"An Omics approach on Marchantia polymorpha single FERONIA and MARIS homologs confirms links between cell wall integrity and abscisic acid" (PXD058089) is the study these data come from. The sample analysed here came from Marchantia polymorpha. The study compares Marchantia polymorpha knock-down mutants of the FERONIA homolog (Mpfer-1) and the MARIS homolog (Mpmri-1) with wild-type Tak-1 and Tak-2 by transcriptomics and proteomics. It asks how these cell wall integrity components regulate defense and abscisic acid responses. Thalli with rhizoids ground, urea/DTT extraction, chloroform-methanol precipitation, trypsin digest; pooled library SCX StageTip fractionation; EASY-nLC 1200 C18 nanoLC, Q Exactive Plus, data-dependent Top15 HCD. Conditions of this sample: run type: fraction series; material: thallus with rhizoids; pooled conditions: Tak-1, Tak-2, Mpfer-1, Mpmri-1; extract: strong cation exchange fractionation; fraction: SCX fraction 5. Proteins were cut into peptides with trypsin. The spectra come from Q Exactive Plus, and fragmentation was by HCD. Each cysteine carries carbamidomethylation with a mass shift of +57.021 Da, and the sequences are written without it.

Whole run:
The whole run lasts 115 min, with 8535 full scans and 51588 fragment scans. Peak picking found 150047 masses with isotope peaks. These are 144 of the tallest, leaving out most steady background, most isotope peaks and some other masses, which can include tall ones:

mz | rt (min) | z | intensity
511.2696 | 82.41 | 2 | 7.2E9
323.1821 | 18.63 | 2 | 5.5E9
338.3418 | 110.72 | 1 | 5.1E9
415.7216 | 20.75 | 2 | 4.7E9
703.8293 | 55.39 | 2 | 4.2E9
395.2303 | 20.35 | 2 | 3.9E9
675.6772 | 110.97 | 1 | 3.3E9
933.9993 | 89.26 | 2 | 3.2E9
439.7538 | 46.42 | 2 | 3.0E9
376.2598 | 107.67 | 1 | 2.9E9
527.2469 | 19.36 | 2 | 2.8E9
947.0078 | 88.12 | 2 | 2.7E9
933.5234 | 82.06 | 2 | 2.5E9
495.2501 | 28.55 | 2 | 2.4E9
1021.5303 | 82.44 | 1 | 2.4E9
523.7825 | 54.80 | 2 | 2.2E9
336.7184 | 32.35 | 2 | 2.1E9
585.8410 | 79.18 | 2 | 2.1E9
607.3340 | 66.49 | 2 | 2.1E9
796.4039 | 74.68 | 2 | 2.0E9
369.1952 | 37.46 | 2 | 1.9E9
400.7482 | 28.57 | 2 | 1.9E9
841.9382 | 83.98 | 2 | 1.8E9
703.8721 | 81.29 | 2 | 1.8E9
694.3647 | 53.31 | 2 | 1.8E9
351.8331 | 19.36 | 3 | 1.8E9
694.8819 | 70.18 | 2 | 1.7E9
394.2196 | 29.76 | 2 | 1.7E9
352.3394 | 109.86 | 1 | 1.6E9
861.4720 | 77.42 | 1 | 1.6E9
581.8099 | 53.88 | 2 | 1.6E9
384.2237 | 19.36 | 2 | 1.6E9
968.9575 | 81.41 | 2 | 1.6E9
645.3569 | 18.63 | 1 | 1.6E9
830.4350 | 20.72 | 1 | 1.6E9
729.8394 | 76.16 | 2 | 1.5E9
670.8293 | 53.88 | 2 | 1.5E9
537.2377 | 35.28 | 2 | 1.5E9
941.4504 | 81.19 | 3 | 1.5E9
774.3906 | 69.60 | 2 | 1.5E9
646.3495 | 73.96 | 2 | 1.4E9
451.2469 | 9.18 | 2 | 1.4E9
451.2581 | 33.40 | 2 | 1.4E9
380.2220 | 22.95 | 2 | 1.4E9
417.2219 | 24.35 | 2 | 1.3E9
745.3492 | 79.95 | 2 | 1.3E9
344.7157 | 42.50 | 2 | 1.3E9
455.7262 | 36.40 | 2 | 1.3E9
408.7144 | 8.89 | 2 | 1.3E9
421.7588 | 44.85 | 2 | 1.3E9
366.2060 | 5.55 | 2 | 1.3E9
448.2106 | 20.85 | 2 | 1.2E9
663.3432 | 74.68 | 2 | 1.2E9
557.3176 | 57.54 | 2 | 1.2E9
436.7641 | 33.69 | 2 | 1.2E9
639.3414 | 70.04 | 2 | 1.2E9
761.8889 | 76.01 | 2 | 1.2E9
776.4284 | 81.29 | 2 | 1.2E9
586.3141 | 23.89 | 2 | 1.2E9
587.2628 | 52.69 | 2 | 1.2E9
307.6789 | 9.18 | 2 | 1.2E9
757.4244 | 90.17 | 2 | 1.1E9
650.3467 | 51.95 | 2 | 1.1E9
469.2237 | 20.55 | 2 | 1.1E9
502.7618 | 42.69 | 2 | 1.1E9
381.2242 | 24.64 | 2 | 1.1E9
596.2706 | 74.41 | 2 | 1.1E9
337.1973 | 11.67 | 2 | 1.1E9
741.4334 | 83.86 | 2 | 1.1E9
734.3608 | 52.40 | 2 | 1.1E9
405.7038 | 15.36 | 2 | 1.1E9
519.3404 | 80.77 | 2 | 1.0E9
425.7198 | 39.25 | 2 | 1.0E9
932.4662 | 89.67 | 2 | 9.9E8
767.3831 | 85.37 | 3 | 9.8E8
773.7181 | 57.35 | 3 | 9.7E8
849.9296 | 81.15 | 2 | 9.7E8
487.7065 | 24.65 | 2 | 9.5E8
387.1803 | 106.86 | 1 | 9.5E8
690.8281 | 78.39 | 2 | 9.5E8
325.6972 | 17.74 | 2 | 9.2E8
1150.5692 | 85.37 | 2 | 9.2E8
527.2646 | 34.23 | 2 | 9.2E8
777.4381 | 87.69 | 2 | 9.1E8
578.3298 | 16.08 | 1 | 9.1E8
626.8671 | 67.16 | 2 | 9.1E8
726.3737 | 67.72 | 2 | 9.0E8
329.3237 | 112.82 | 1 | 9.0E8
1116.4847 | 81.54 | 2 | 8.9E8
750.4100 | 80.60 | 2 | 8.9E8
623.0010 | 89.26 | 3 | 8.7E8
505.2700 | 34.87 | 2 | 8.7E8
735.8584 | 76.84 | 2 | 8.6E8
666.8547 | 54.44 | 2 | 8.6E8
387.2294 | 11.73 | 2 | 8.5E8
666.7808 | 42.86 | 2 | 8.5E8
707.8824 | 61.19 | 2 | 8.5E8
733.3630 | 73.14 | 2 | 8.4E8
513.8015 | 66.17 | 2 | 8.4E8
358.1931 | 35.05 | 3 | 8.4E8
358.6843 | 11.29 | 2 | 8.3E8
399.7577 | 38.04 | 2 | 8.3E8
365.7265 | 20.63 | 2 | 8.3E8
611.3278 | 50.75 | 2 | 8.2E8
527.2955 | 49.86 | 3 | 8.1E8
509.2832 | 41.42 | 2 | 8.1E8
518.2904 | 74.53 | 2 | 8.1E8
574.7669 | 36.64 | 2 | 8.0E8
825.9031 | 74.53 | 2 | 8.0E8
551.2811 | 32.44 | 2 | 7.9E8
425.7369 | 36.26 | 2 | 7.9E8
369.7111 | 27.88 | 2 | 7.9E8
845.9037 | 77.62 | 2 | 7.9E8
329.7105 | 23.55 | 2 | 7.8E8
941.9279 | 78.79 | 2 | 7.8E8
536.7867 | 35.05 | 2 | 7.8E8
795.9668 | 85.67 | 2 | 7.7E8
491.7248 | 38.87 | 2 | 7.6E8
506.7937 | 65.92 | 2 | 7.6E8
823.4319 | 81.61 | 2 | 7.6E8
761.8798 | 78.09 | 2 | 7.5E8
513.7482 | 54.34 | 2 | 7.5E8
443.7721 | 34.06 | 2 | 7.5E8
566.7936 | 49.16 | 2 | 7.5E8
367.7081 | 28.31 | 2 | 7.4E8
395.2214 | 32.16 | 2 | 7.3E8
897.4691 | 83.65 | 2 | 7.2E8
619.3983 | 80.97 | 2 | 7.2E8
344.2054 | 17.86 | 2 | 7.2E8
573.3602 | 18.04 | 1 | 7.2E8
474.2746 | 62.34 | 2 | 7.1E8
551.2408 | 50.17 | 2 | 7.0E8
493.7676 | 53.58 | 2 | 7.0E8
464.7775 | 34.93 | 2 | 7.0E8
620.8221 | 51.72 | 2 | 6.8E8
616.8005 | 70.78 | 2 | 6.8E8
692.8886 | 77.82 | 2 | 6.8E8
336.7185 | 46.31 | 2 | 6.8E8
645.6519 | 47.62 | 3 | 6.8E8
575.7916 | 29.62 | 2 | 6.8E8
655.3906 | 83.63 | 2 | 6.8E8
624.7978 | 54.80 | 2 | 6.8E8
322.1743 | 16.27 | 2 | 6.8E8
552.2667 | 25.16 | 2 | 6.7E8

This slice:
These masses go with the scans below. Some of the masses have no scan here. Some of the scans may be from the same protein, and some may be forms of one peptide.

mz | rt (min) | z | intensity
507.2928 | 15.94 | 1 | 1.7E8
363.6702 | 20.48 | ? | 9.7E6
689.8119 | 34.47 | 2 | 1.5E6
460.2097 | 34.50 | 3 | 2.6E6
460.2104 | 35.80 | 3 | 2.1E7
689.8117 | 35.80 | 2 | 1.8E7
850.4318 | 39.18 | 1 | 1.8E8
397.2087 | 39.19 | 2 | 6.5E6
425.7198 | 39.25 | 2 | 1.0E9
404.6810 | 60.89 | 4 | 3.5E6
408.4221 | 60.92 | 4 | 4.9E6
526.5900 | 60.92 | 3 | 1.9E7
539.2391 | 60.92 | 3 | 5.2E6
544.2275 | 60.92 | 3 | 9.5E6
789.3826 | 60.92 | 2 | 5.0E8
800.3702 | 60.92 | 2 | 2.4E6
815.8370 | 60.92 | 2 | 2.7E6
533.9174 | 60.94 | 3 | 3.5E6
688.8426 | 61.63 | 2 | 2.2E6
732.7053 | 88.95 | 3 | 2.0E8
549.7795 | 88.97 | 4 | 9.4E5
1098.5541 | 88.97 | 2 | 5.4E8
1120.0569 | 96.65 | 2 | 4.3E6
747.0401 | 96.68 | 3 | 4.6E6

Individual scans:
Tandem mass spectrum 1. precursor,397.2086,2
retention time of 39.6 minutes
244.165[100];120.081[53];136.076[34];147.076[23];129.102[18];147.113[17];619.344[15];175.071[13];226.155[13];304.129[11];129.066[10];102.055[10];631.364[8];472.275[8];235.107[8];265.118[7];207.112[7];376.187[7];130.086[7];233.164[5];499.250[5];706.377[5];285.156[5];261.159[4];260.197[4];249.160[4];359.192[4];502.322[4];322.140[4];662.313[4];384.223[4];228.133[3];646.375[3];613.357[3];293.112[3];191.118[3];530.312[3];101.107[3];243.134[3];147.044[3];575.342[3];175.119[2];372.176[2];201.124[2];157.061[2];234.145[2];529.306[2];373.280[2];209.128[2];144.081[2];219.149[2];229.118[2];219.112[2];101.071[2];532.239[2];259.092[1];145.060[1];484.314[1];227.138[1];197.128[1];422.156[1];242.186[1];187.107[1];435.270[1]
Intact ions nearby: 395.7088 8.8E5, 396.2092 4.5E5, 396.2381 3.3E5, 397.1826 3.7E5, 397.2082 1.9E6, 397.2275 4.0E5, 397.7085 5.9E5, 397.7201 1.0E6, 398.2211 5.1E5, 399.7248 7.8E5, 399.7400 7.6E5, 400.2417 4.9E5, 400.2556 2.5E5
Explained peaks: y1 147.113, y2 244.165, y3 359.192, y4 472.275, y5 619.344, y6 706.377, b2 175.071, b3 322.140, y1-H2O 129.102, y1-NH3 130.086, y2-H2O 226.155, y2-NH3 227.138, b2-H2O 157.061, b3-H2O 304.129, b5-H2O 532.239, a2 147.076, int LD-CO 201.124, int SF-CO 207.112, int LD 229.118, int FL-CO 233.164, int SF 235.107, int FL 261.159, int FLD 376.187, immonium K 101.107, immonium F 120.081
Possible sequences:
1. SSFLDPK | 99%

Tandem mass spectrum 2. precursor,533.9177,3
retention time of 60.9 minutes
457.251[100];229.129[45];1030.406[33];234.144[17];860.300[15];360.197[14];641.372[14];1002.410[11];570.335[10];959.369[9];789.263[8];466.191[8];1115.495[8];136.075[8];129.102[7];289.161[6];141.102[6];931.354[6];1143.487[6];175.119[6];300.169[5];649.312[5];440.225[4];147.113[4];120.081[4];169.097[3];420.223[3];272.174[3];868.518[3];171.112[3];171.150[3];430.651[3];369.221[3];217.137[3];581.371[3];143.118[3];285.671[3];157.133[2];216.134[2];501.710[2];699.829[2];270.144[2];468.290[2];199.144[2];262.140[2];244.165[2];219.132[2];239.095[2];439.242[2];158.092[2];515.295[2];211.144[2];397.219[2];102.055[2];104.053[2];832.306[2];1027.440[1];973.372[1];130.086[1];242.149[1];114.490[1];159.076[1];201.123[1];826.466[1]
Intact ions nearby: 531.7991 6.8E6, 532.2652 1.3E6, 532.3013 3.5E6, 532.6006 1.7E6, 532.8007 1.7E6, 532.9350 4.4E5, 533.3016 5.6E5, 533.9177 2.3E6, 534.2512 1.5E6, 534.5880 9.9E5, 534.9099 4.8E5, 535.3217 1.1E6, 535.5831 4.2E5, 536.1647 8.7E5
Explained peaks: y1 175.119, y3 289.161, y4 360.197, y5 457.251, y5 2+ 229.129, y6 570.335, y6 2+ 285.671, y7 641.372, y13 2+ 649.312, y14 2+ 699.829, b8 789.263, b9 860.300, b10 959.369, b11 1030.406, b12 1143.487, y1-NH3 158.092, y5-NH3 440.225, a9 832.306, a11 1002.410, a12 1115.495, int PA-CO 141.102, int AV-CO 143.118, int TG 159.076, int PA 169.097, int AV 171.112, int LP 211.144, int AVA 242.149, immonium Y 136.075
Possible sequences:
1. GGSTGYEDAVALPAGGR with a sodium ion in place of a proton (+21.982 Da); the site is not settled | 90%

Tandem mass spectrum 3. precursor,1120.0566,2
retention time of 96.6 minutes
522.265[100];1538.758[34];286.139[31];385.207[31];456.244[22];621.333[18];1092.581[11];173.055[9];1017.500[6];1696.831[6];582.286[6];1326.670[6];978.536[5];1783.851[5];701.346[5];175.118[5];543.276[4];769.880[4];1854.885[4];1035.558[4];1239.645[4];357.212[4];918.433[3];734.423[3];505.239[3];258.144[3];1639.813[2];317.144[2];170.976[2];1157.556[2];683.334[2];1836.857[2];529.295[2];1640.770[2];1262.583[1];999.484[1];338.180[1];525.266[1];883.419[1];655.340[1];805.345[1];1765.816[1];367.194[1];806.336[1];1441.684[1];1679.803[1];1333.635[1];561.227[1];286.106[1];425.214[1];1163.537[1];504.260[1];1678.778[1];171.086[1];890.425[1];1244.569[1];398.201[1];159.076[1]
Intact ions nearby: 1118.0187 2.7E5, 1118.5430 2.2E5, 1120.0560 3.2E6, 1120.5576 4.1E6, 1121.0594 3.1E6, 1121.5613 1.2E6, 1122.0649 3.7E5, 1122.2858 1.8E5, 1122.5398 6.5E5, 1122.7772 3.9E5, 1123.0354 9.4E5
Explained peaks: y1 175.118, y2 338.180, y3 425.214, y4 522.265, y5 621.333, y6 734.423, y8 978.536, y9 1035.558, y10 1092.581, y11 1239.645, y12 1326.670, y14 1538.758, y14 2+ 769.880, y15 1639.813, y16 1696.831, y17 1783.851, y18 1854.885, b1 173.055, b2 286.139, b3 385.207, b4 456.244, b5 543.276, b7 701.346, y4-H2O 504.260, y4-NH3 505.239, y16-NH3 1679.803, y17-H2O 2+ 883.419, b3-H2O 367.194, b5-H2O 525.266, b6-H2O 582.286, b7-H2O 683.334, a2 258.144, a3 357.212, int AS 159.076, int ASGT 317.144, int PDSFGG 561.227
Possible sequences:
1. [+43.0058]-ELVASGTPDSFGGPFLVPSYR | 90%

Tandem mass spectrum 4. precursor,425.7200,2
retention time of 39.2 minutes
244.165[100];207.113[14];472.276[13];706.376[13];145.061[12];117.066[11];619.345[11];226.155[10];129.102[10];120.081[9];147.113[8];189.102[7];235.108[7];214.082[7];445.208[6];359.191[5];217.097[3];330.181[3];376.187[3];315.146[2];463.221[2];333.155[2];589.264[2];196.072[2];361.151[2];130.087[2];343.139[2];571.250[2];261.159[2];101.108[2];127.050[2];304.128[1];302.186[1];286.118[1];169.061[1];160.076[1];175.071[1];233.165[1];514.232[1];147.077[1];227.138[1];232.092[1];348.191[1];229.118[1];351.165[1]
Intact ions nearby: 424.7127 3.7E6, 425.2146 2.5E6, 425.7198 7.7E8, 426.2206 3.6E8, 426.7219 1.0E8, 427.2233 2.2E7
Relative to scan 1, the neutral mass is about 57.02 Da heavier. Recurring here: that scan's y1, y2, y3, y4, y5 and y6. Moved by the same mass: that scan's b2 to 232.092 (b3 here).
Explained peaks: y1 147.113, y2 244.165, y3 359.191, y4 472.276, y5 619.345, y6 706.376, b2 145.061, b3 232.092, y1-H2O 129.102, y1-NH3 130.087, y2-H2O 226.155, y2-NH3 227.138, b2-H2O 127.050, b3-H2O 214.082, b4-H2O 361.151, b6-H2O 589.264, a2 117.066, int SS-CO 147.077, int SS 175.071, int SF-CO 207.113, int SF-H2O 217.097, int LD 229.118, int FL-CO 233.165, int SF 235.108, int FL 261.159, int SFL-H2O 330.181, int SFL 348.191, int FLD 376.187, int SFLD 463.221, immonium K 101.108, immonium F 120.081
Possible sequences:
1. GSSFLDPK | 99%

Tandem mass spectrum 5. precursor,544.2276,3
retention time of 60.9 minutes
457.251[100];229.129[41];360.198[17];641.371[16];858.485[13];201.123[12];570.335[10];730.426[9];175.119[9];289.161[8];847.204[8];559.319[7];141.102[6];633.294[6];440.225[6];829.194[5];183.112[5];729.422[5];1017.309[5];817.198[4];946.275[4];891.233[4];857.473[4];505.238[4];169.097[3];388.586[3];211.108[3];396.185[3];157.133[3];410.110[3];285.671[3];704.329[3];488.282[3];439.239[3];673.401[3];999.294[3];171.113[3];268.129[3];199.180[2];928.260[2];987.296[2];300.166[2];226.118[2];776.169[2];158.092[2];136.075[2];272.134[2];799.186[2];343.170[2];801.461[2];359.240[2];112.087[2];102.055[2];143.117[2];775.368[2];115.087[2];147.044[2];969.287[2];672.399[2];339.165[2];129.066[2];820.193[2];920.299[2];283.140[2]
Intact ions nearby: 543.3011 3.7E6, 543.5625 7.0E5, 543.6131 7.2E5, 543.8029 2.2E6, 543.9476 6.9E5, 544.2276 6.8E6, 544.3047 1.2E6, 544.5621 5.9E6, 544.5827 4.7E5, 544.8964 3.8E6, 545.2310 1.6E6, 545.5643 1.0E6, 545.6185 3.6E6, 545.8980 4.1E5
Against scan 2, this peptide measures about 30.93 Da heavier. The peaks in common include that scan's y1, y3, y4, y5, y5 2+, y6, y6 2+ and y7. Moved by the same mass: scan 2's b8 to 820.193, b9 to 891.233.
Explained peaks: y1 175.119, y3 289.161, y4 360.198, y5 457.251, y5 2+ 229.129, y6 570.335, y6 2+ 285.671, y7 641.371, b8 820.193, b9 891.233, y1-NH3 158.092, y3-NH3 272.134, y4-NH3 343.170, y5-NH3 440.225, int AG 129.066, int PA-CO 141.102, int AV-CO 143.117, int PA 169.097, int AV 171.113, int PAG 226.118, int PAGG 283.140, immonium R-NH3 112.087, immonium Y 136.075
Possible sequences:
1. GGSTGYEDAVALPAGGR with an iron(III) ion in place of three protons (+52.911 Da) (unlocalised) | 90%

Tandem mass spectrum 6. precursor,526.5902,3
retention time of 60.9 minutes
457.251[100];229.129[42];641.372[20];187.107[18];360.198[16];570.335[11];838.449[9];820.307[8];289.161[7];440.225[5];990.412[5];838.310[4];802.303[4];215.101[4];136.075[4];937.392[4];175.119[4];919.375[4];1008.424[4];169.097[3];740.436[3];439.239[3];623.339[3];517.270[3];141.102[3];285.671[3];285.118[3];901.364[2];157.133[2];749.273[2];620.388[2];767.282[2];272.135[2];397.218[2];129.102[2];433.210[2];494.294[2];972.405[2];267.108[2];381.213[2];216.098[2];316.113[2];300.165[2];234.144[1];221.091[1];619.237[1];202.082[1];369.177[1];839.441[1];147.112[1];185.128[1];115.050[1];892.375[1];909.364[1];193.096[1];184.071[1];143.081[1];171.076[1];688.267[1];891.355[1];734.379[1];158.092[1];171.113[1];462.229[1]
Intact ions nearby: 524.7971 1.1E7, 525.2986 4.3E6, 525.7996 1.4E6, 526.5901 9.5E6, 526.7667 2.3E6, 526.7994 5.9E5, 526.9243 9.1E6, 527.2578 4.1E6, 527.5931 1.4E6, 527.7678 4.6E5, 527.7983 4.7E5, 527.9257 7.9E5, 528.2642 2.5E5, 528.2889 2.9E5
Compared with scan 2, this peptide measures about 21.98 Da lighter. Shared peaks include scan 2's y1, y3, y4, y5, y5 2+, y6, y6 2+ and y7. Moved by the same mass: scan 2's b8 to 767.282, b10 to 937.392, b11 to 1008.424.
Explained peaks: y1 175.119, y3 289.161, y4 360.198, y5 457.251, y5 2+ 229.129, y6 570.335, y6 2+ 285.671, y7 641.372, y8 740.436, b2 115.050, b3 202.082, b8 767.282, b10 937.392, b11 1008.424, y1-NH3 158.092, y3-NH3 272.135, y5-NH3 440.225, b3-H2O 184.071, b4-H2O 285.118, b8-H2O 749.273, b9-H2O 820.307, b10-H2O 919.375, b11-H2O 990.412, int PA-CO 141.102, int AL-CO 157.133, int PA 169.097, int AV 171.113, int AL 185.128, int GY-CO 193.096, int GY 221.091, int EDA 316.113, immonium Y 136.075
Possible sequences:
1. GGSTGYEDAVALPAGGR | 99%

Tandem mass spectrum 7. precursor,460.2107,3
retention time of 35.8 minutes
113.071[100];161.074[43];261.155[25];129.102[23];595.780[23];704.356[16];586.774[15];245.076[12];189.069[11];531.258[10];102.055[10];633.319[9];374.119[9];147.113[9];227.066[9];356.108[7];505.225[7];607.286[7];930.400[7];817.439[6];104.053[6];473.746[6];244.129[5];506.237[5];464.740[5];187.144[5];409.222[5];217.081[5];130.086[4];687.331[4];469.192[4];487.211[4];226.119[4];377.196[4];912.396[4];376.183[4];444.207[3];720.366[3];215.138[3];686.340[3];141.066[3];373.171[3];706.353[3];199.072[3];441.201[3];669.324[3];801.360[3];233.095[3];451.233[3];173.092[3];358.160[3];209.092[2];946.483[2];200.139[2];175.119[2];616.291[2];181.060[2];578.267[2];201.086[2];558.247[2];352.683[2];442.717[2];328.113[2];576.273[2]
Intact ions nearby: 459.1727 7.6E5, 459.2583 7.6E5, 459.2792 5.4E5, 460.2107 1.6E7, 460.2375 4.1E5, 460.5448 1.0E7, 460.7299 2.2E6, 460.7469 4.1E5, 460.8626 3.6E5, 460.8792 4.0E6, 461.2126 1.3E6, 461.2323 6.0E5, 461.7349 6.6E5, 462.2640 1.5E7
Explained peaks: y1 147.113, y2 261.155, y3 376.183, y4 505.225, y5 633.319, y6 704.356, y6 2+ 352.683, y7 817.439, y7 2+ 409.222, y8 946.483, y8 2+ 473.746, y9 2+ 531.258, y10 2+ 595.780, y11 3+ 441.201, b2 189.069, y1-H2O 129.102, y1-NH3 130.086, y2-NH3 244.129, y4-H2O 487.211, y5-NH3 616.291, y6-H2O 686.340, y6-NH3 687.331, y8-H2O 2+ 464.740, y10-H2O 2+ 586.774, a2 161.074, int AK 200.139, int ED-CO 217.081, int ED-H2O 227.066, int ED 245.076, int EDE-H2O 356.108, int DEL 358.160, int KEN[+0.9840] 373.171, int EDE 374.119, int AKEN[+0.9840] 444.207, immonium E 102.055, immonium M 104.053
Possible sequences:
1. GMEDELAKEN[+0.9840]NK | 98%

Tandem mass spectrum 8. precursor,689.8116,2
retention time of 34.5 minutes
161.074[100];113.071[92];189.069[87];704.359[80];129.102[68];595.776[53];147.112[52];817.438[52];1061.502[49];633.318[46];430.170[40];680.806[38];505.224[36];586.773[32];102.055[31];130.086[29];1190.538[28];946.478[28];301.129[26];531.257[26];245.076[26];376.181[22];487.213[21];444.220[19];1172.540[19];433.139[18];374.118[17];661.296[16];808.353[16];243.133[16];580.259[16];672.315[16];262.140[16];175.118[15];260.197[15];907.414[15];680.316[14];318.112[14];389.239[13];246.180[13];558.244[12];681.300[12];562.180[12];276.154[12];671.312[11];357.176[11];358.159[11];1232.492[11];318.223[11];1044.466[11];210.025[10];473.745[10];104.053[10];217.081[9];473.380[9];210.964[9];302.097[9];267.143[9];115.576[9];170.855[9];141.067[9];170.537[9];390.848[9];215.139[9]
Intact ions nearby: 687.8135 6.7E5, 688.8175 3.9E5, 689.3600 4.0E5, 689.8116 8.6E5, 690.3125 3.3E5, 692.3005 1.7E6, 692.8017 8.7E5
The same neutral mass as scan 7, in a different charge state. A modification may sit on another residue here, which would move the fragments between the two sites. Shared peaks include scan 7's y4, y5, y6, y7, y8, y8 2+, y9 2+ and y10 2+.
Explained peaks: y1 147.112, y2 262.140, y3 376.181, y4 505.224, y5 633.318, y6 704.359, y7 817.438, y8 946.478, y8 2+ 473.745, y9 1061.502, y9 2+ 531.257, y10 1190.538, y10 2+ 595.776, y11 2+ 661.296, b2 189.069, b3 318.112, b4 433.139, b5 562.180, b11 1232.492, y1-H2O 129.102, y1-NH3 130.086, y4-H2O 487.213, y9-NH3 1044.466, y10-H2O 1172.540, y10-H2O 2+ 586.773, a2 161.074, parent-H2O 2+ 680.806, parent-NH3 2+ 681.300, int EL-CO 215.139, int ED-CO 217.081, int EL 243.133, int ED 245.076, int DEL 358.159, int EDE 374.118, immonium E 102.055, immonium M 104.053
Possible sequences:
1. GMEDELAKENN[+0.9840]K | 99%

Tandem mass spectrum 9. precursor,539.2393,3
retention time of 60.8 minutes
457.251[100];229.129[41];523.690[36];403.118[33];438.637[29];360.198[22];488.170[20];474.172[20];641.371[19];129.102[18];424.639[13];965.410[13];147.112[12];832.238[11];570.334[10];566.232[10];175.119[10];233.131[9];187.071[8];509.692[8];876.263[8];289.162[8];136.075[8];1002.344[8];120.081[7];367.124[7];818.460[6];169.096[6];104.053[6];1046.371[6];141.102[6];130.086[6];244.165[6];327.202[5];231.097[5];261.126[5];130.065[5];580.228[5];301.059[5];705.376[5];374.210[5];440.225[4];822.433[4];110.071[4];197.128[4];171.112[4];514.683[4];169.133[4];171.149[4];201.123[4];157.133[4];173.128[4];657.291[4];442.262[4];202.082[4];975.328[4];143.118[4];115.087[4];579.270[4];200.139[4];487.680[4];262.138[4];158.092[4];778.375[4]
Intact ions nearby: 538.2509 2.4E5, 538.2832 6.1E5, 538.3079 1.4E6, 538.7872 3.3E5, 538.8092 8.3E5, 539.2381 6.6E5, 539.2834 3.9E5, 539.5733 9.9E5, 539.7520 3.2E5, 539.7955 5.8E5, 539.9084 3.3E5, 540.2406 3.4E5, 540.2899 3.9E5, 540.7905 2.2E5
Against scan 6, the neutral mass is about 37.95 Da heavier. Shared peaks include that scan's b3, y1, y3, y4, y5, y5 2+, y6 and y7. Shifted by that mass: that scan's b10 to 975.328, b11 to 1046.371.
Explained peaks: y1 175.119, y3 289.162, y4 360.198, y5 457.251, y5 2+ 229.129, y6 570.334, y7 641.371, y13 2+ 657.291, b3 202.082, b9 876.263, b10 975.328, b11 1046.371, y1-NH3 158.092, y5-NH3 440.225, immonium Y 136.075
Possible sequences:
1. GGSTGYEDAVALPAGGR, carrying a calcium ion in place of two protons (+37.947 Da) at an undetermined site | 90%

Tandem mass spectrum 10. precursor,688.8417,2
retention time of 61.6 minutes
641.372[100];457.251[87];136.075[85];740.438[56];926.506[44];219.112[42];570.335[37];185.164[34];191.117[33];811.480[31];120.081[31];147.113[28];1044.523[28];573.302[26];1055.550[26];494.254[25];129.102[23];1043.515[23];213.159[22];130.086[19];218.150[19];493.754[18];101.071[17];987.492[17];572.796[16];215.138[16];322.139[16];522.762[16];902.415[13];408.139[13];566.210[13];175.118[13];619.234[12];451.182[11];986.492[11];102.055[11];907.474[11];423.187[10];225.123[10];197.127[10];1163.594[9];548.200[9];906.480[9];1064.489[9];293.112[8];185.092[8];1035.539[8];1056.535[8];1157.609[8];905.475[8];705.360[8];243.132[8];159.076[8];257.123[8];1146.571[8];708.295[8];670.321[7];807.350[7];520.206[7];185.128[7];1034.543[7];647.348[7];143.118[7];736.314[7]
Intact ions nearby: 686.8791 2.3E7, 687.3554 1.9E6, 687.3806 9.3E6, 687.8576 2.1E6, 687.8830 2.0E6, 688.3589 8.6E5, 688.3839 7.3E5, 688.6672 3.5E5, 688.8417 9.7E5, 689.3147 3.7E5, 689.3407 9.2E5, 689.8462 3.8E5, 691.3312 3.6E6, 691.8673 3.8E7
Against scan 6, this peptide measures about 201.08 Da lighter. The peaks in common include that scan's y1, y5, y6, y7 and y8. Shifted by that mass: that scan's b8 to 566.210 (b5 here), b10 to 736.314 (b7 here), b11 to 807.350 (b8 here).
Explained peaks: y1 175.118, y5 457.251, y6 570.335, y7 641.372, y8 740.438, y9 811.480, y10 926.506, y11 1055.550, b2 159.076, b3 322.139, b4 451.182, b5 566.210, b7 736.314, b8 807.350, b5-H2O 548.200, b6-H2O 619.234, b9-H2O 902.415, a4 423.187, int AL 185.128, int YE 293.112, int YED 408.139, immonium E 102.055, immonium Y 136.075
Possible sequences:
1. TGYEDAVALPAGGR | 99%

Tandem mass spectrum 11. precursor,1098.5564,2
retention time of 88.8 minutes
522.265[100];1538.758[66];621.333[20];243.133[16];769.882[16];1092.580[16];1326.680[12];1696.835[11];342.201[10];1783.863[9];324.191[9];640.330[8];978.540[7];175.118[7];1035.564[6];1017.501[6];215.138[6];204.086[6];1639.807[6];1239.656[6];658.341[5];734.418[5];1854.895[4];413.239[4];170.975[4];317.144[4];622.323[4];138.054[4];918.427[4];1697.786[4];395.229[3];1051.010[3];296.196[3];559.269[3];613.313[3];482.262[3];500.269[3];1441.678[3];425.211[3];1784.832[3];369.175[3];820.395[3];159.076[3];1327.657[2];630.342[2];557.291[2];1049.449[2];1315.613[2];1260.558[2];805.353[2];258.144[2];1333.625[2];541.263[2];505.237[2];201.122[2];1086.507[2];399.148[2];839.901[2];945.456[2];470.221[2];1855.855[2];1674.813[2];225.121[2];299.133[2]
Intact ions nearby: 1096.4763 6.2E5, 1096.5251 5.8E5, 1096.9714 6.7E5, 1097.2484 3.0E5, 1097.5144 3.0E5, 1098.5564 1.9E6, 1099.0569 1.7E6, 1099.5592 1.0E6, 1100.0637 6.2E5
Compared with scan 3, the neutral mass is about 43.00 Da lighter. Recurring here: scan 3's y11, y12, y14, y14 2+, y15, y16, y17 and y18. Moved by the same mass: scan 3's b2 to 243.133, b3 to 342.201, b4 to 413.239, b5 to 500.269, b7 to 658.341.
Explained peaks: y1 175.118, y3 425.211, y4 522.265, y5 621.333, y6 734.418, y8 978.540, y9 1035.564, y10 1092.580, y11 1239.656, y12 1326.680, y14 1538.758, y14 2+ 769.882, y15 1639.807, y16 1696.835, y17 1783.863, y18 1854.895, b2 243.133, b3 342.201, b4 413.239, b5 500.269, b6 557.291, b7 658.341, b14 1315.613, y4-NH3 505.237, b2-H2O 225.121, b3-H2O 324.191, b4-H2O 395.229, b5-H2O 482.262, b7-H2O 640.330, b11-H2O 1086.507, a2 215.138, a7 630.342, int AS 159.076, int VAS 258.144, int ASGT 317.144
Possible sequences:
1. ELVASGTPDSFGGPFLVPSYR | 99%

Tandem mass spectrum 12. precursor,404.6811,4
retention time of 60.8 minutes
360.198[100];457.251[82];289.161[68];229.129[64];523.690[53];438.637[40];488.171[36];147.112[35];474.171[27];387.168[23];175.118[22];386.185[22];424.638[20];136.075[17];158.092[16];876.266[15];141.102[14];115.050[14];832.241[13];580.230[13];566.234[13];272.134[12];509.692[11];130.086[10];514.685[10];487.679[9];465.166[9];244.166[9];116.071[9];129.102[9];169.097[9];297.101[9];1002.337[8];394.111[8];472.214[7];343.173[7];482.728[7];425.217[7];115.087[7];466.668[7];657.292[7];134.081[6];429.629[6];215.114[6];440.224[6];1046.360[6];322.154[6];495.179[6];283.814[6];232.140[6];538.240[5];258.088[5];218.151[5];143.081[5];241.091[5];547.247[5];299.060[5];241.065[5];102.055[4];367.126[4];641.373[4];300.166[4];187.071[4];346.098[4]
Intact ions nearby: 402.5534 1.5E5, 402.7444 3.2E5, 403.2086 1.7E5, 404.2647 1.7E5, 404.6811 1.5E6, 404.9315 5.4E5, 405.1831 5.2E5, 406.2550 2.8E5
Same neutral mass as scan 9, in a different charge state and at about the same time. A modification may sit on another residue here, which would move the fragments between the two sites. The peaks in common include that scan's b9, y1, y3, y4, y5, y5 2+, y7 and y13 2+.
Explained peaks: y1 175.118, y2 232.140, y3 289.161, y4 360.198, y5 457.251, y5 2+ 229.129, y7 641.373, y10 2+ 482.728, y11 2+ 547.247, y13 2+ 657.292, b2 115.050, b9 876.266, y1-NH3 158.092, y2-NH3 215.114, y3-NH3 272.134, y4-NH3 343.173, y5-NH3 440.224, y11-H2O 2+ 538.240, int PA-CO 141.102, int PA 169.097, immonium E 102.055, immonium Y 136.075
Possible sequences:
1. GGSTGYEDAVALPAGGR plus a calcium ion in place of two protons (+37.947 Da), site not determined | 90%

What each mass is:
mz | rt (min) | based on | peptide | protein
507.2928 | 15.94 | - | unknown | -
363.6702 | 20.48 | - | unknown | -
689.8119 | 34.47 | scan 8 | GMEDELAKENN[+0.9840]K | 33 kDa subunit of oxygen evolving system of photosystem II (A0A176WD99)
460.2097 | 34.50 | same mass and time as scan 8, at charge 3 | GMEDELAKENN[+0.9840]K | 33 kDa subunit of oxygen evolving system of photosystem II (A0A176WD99)
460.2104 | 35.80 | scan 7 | GMEDELAKEN[+0.9840]NK | 33 kDa subunit of oxygen evolving system of photosystem II (A0A176WD99)
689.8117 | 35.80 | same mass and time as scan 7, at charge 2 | GMEDELAKEN[+0.9840]NK | 33 kDa subunit of oxygen evolving system of photosystem II (A0A176WD99)
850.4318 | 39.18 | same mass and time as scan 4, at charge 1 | GSSFLDPK | 33 kDa subunit of oxygen evolving system of photosystem II (A0A176WD99)
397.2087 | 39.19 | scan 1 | SSFLDPK | 33 kDa subunit of oxygen evolving system of photosystem II (A0A176WD99)
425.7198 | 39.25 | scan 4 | GSSFLDPK | 33 kDa subunit of oxygen evolving system of photosystem II (A0A176WD99)
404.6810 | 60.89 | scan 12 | GGSTGYEDAVALPAGGR and a calcium ion in place of two protons (+37.947 Da), position not fixed by the fragments | 33 kDa subunit of oxygen evolving system of photosystem II (A0A176WD99)
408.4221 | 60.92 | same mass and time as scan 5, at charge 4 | GGSTGYEDAVALPAGGR, carrying an iron(III) ion in place of three protons (+52.911 Da) at an undetermined site | 33 kDa subunit of oxygen evolving system of photosystem II (A0A176WD99)
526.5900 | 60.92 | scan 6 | GGSTGYEDAVALPAGGR | 33 kDa subunit of oxygen evolving system of photosystem II (A0A176WD99)
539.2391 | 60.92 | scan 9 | GGSTGYEDAVALPAGGR with a calcium ion in place of two protons (+37.947 Da); the site is not settled | 33 kDa subunit of oxygen evolving system of photosystem II (A0A176WD99)
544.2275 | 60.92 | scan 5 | GGSTGYEDAVALPAGGR, carrying an iron(III) ion in place of three protons (+52.911 Da) at an undetermined site | 33 kDa subunit of oxygen evolving system of photosystem II (A0A176WD99)
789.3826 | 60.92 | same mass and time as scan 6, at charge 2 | GGSTGYEDAVALPAGGR | 33 kDa subunit of oxygen evolving system of photosystem II (A0A176WD99)
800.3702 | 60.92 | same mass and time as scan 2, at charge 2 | GGSTGYEDAVALPAGGR and a sodium ion in place of a proton (+21.982 Da), position not fixed by the fragments | 33 kDa subunit of oxygen evolving system of photosystem II (A0A176WD99)
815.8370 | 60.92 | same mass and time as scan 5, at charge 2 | GGSTGYEDAVALPAGGR plus an iron(III) ion in place of three protons (+52.911 Da), site not determined | 33 kDa subunit of oxygen evolving system of photosystem II (A0A176WD99)
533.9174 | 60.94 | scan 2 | GGSTGYEDAVALPAGGR plus a sodium ion in place of a proton (+21.982 Da), site not determined | 33 kDa subunit of oxygen evolving system of photosystem II (A0A176WD99)
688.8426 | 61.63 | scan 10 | TGYEDAVALPAGGR | 33 kDa subunit of oxygen evolving system of photosystem II (A0A176WD99)
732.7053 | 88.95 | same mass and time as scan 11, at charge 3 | ELVASGTPDSFGGPFLVPSYR | 33 kDa subunit of oxygen evolving system of photosystem II (A0A176WD99)
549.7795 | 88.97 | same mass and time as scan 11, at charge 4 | ELVASGTPDSFGGPFLVPSYR | 33 kDa subunit of oxygen evolving system of photosystem II (A0A176WD99)
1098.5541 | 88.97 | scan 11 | ELVASGTPDSFGGPFLVPSYR | 33 kDa subunit of oxygen evolving system of photosystem II (A0A176WD99)
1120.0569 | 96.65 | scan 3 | [+43.0058]-ELVASGTPDSFGGPFLVPSYR | 33 kDa subunit of oxygen evolving system of photosystem II (A0A176WD99)
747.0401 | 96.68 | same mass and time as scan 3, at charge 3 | [+43.0058]-ELVASGTPDSFGGPFLVPSYR | 33 kDa subunit of oxygen evolving system of photosystem II (A0A176WD99)

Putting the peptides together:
- Scans 1, 2, 3, 4, 5, 6, 7, 8, 9, 10, 11 and 12: 6 peptides of 33 kDa subunit of oxygen evolving system of photosystem II (AXG93_4295s1910, A0A176WD99). These scans cover residues 214-242 and 245-273 of its 329 residues.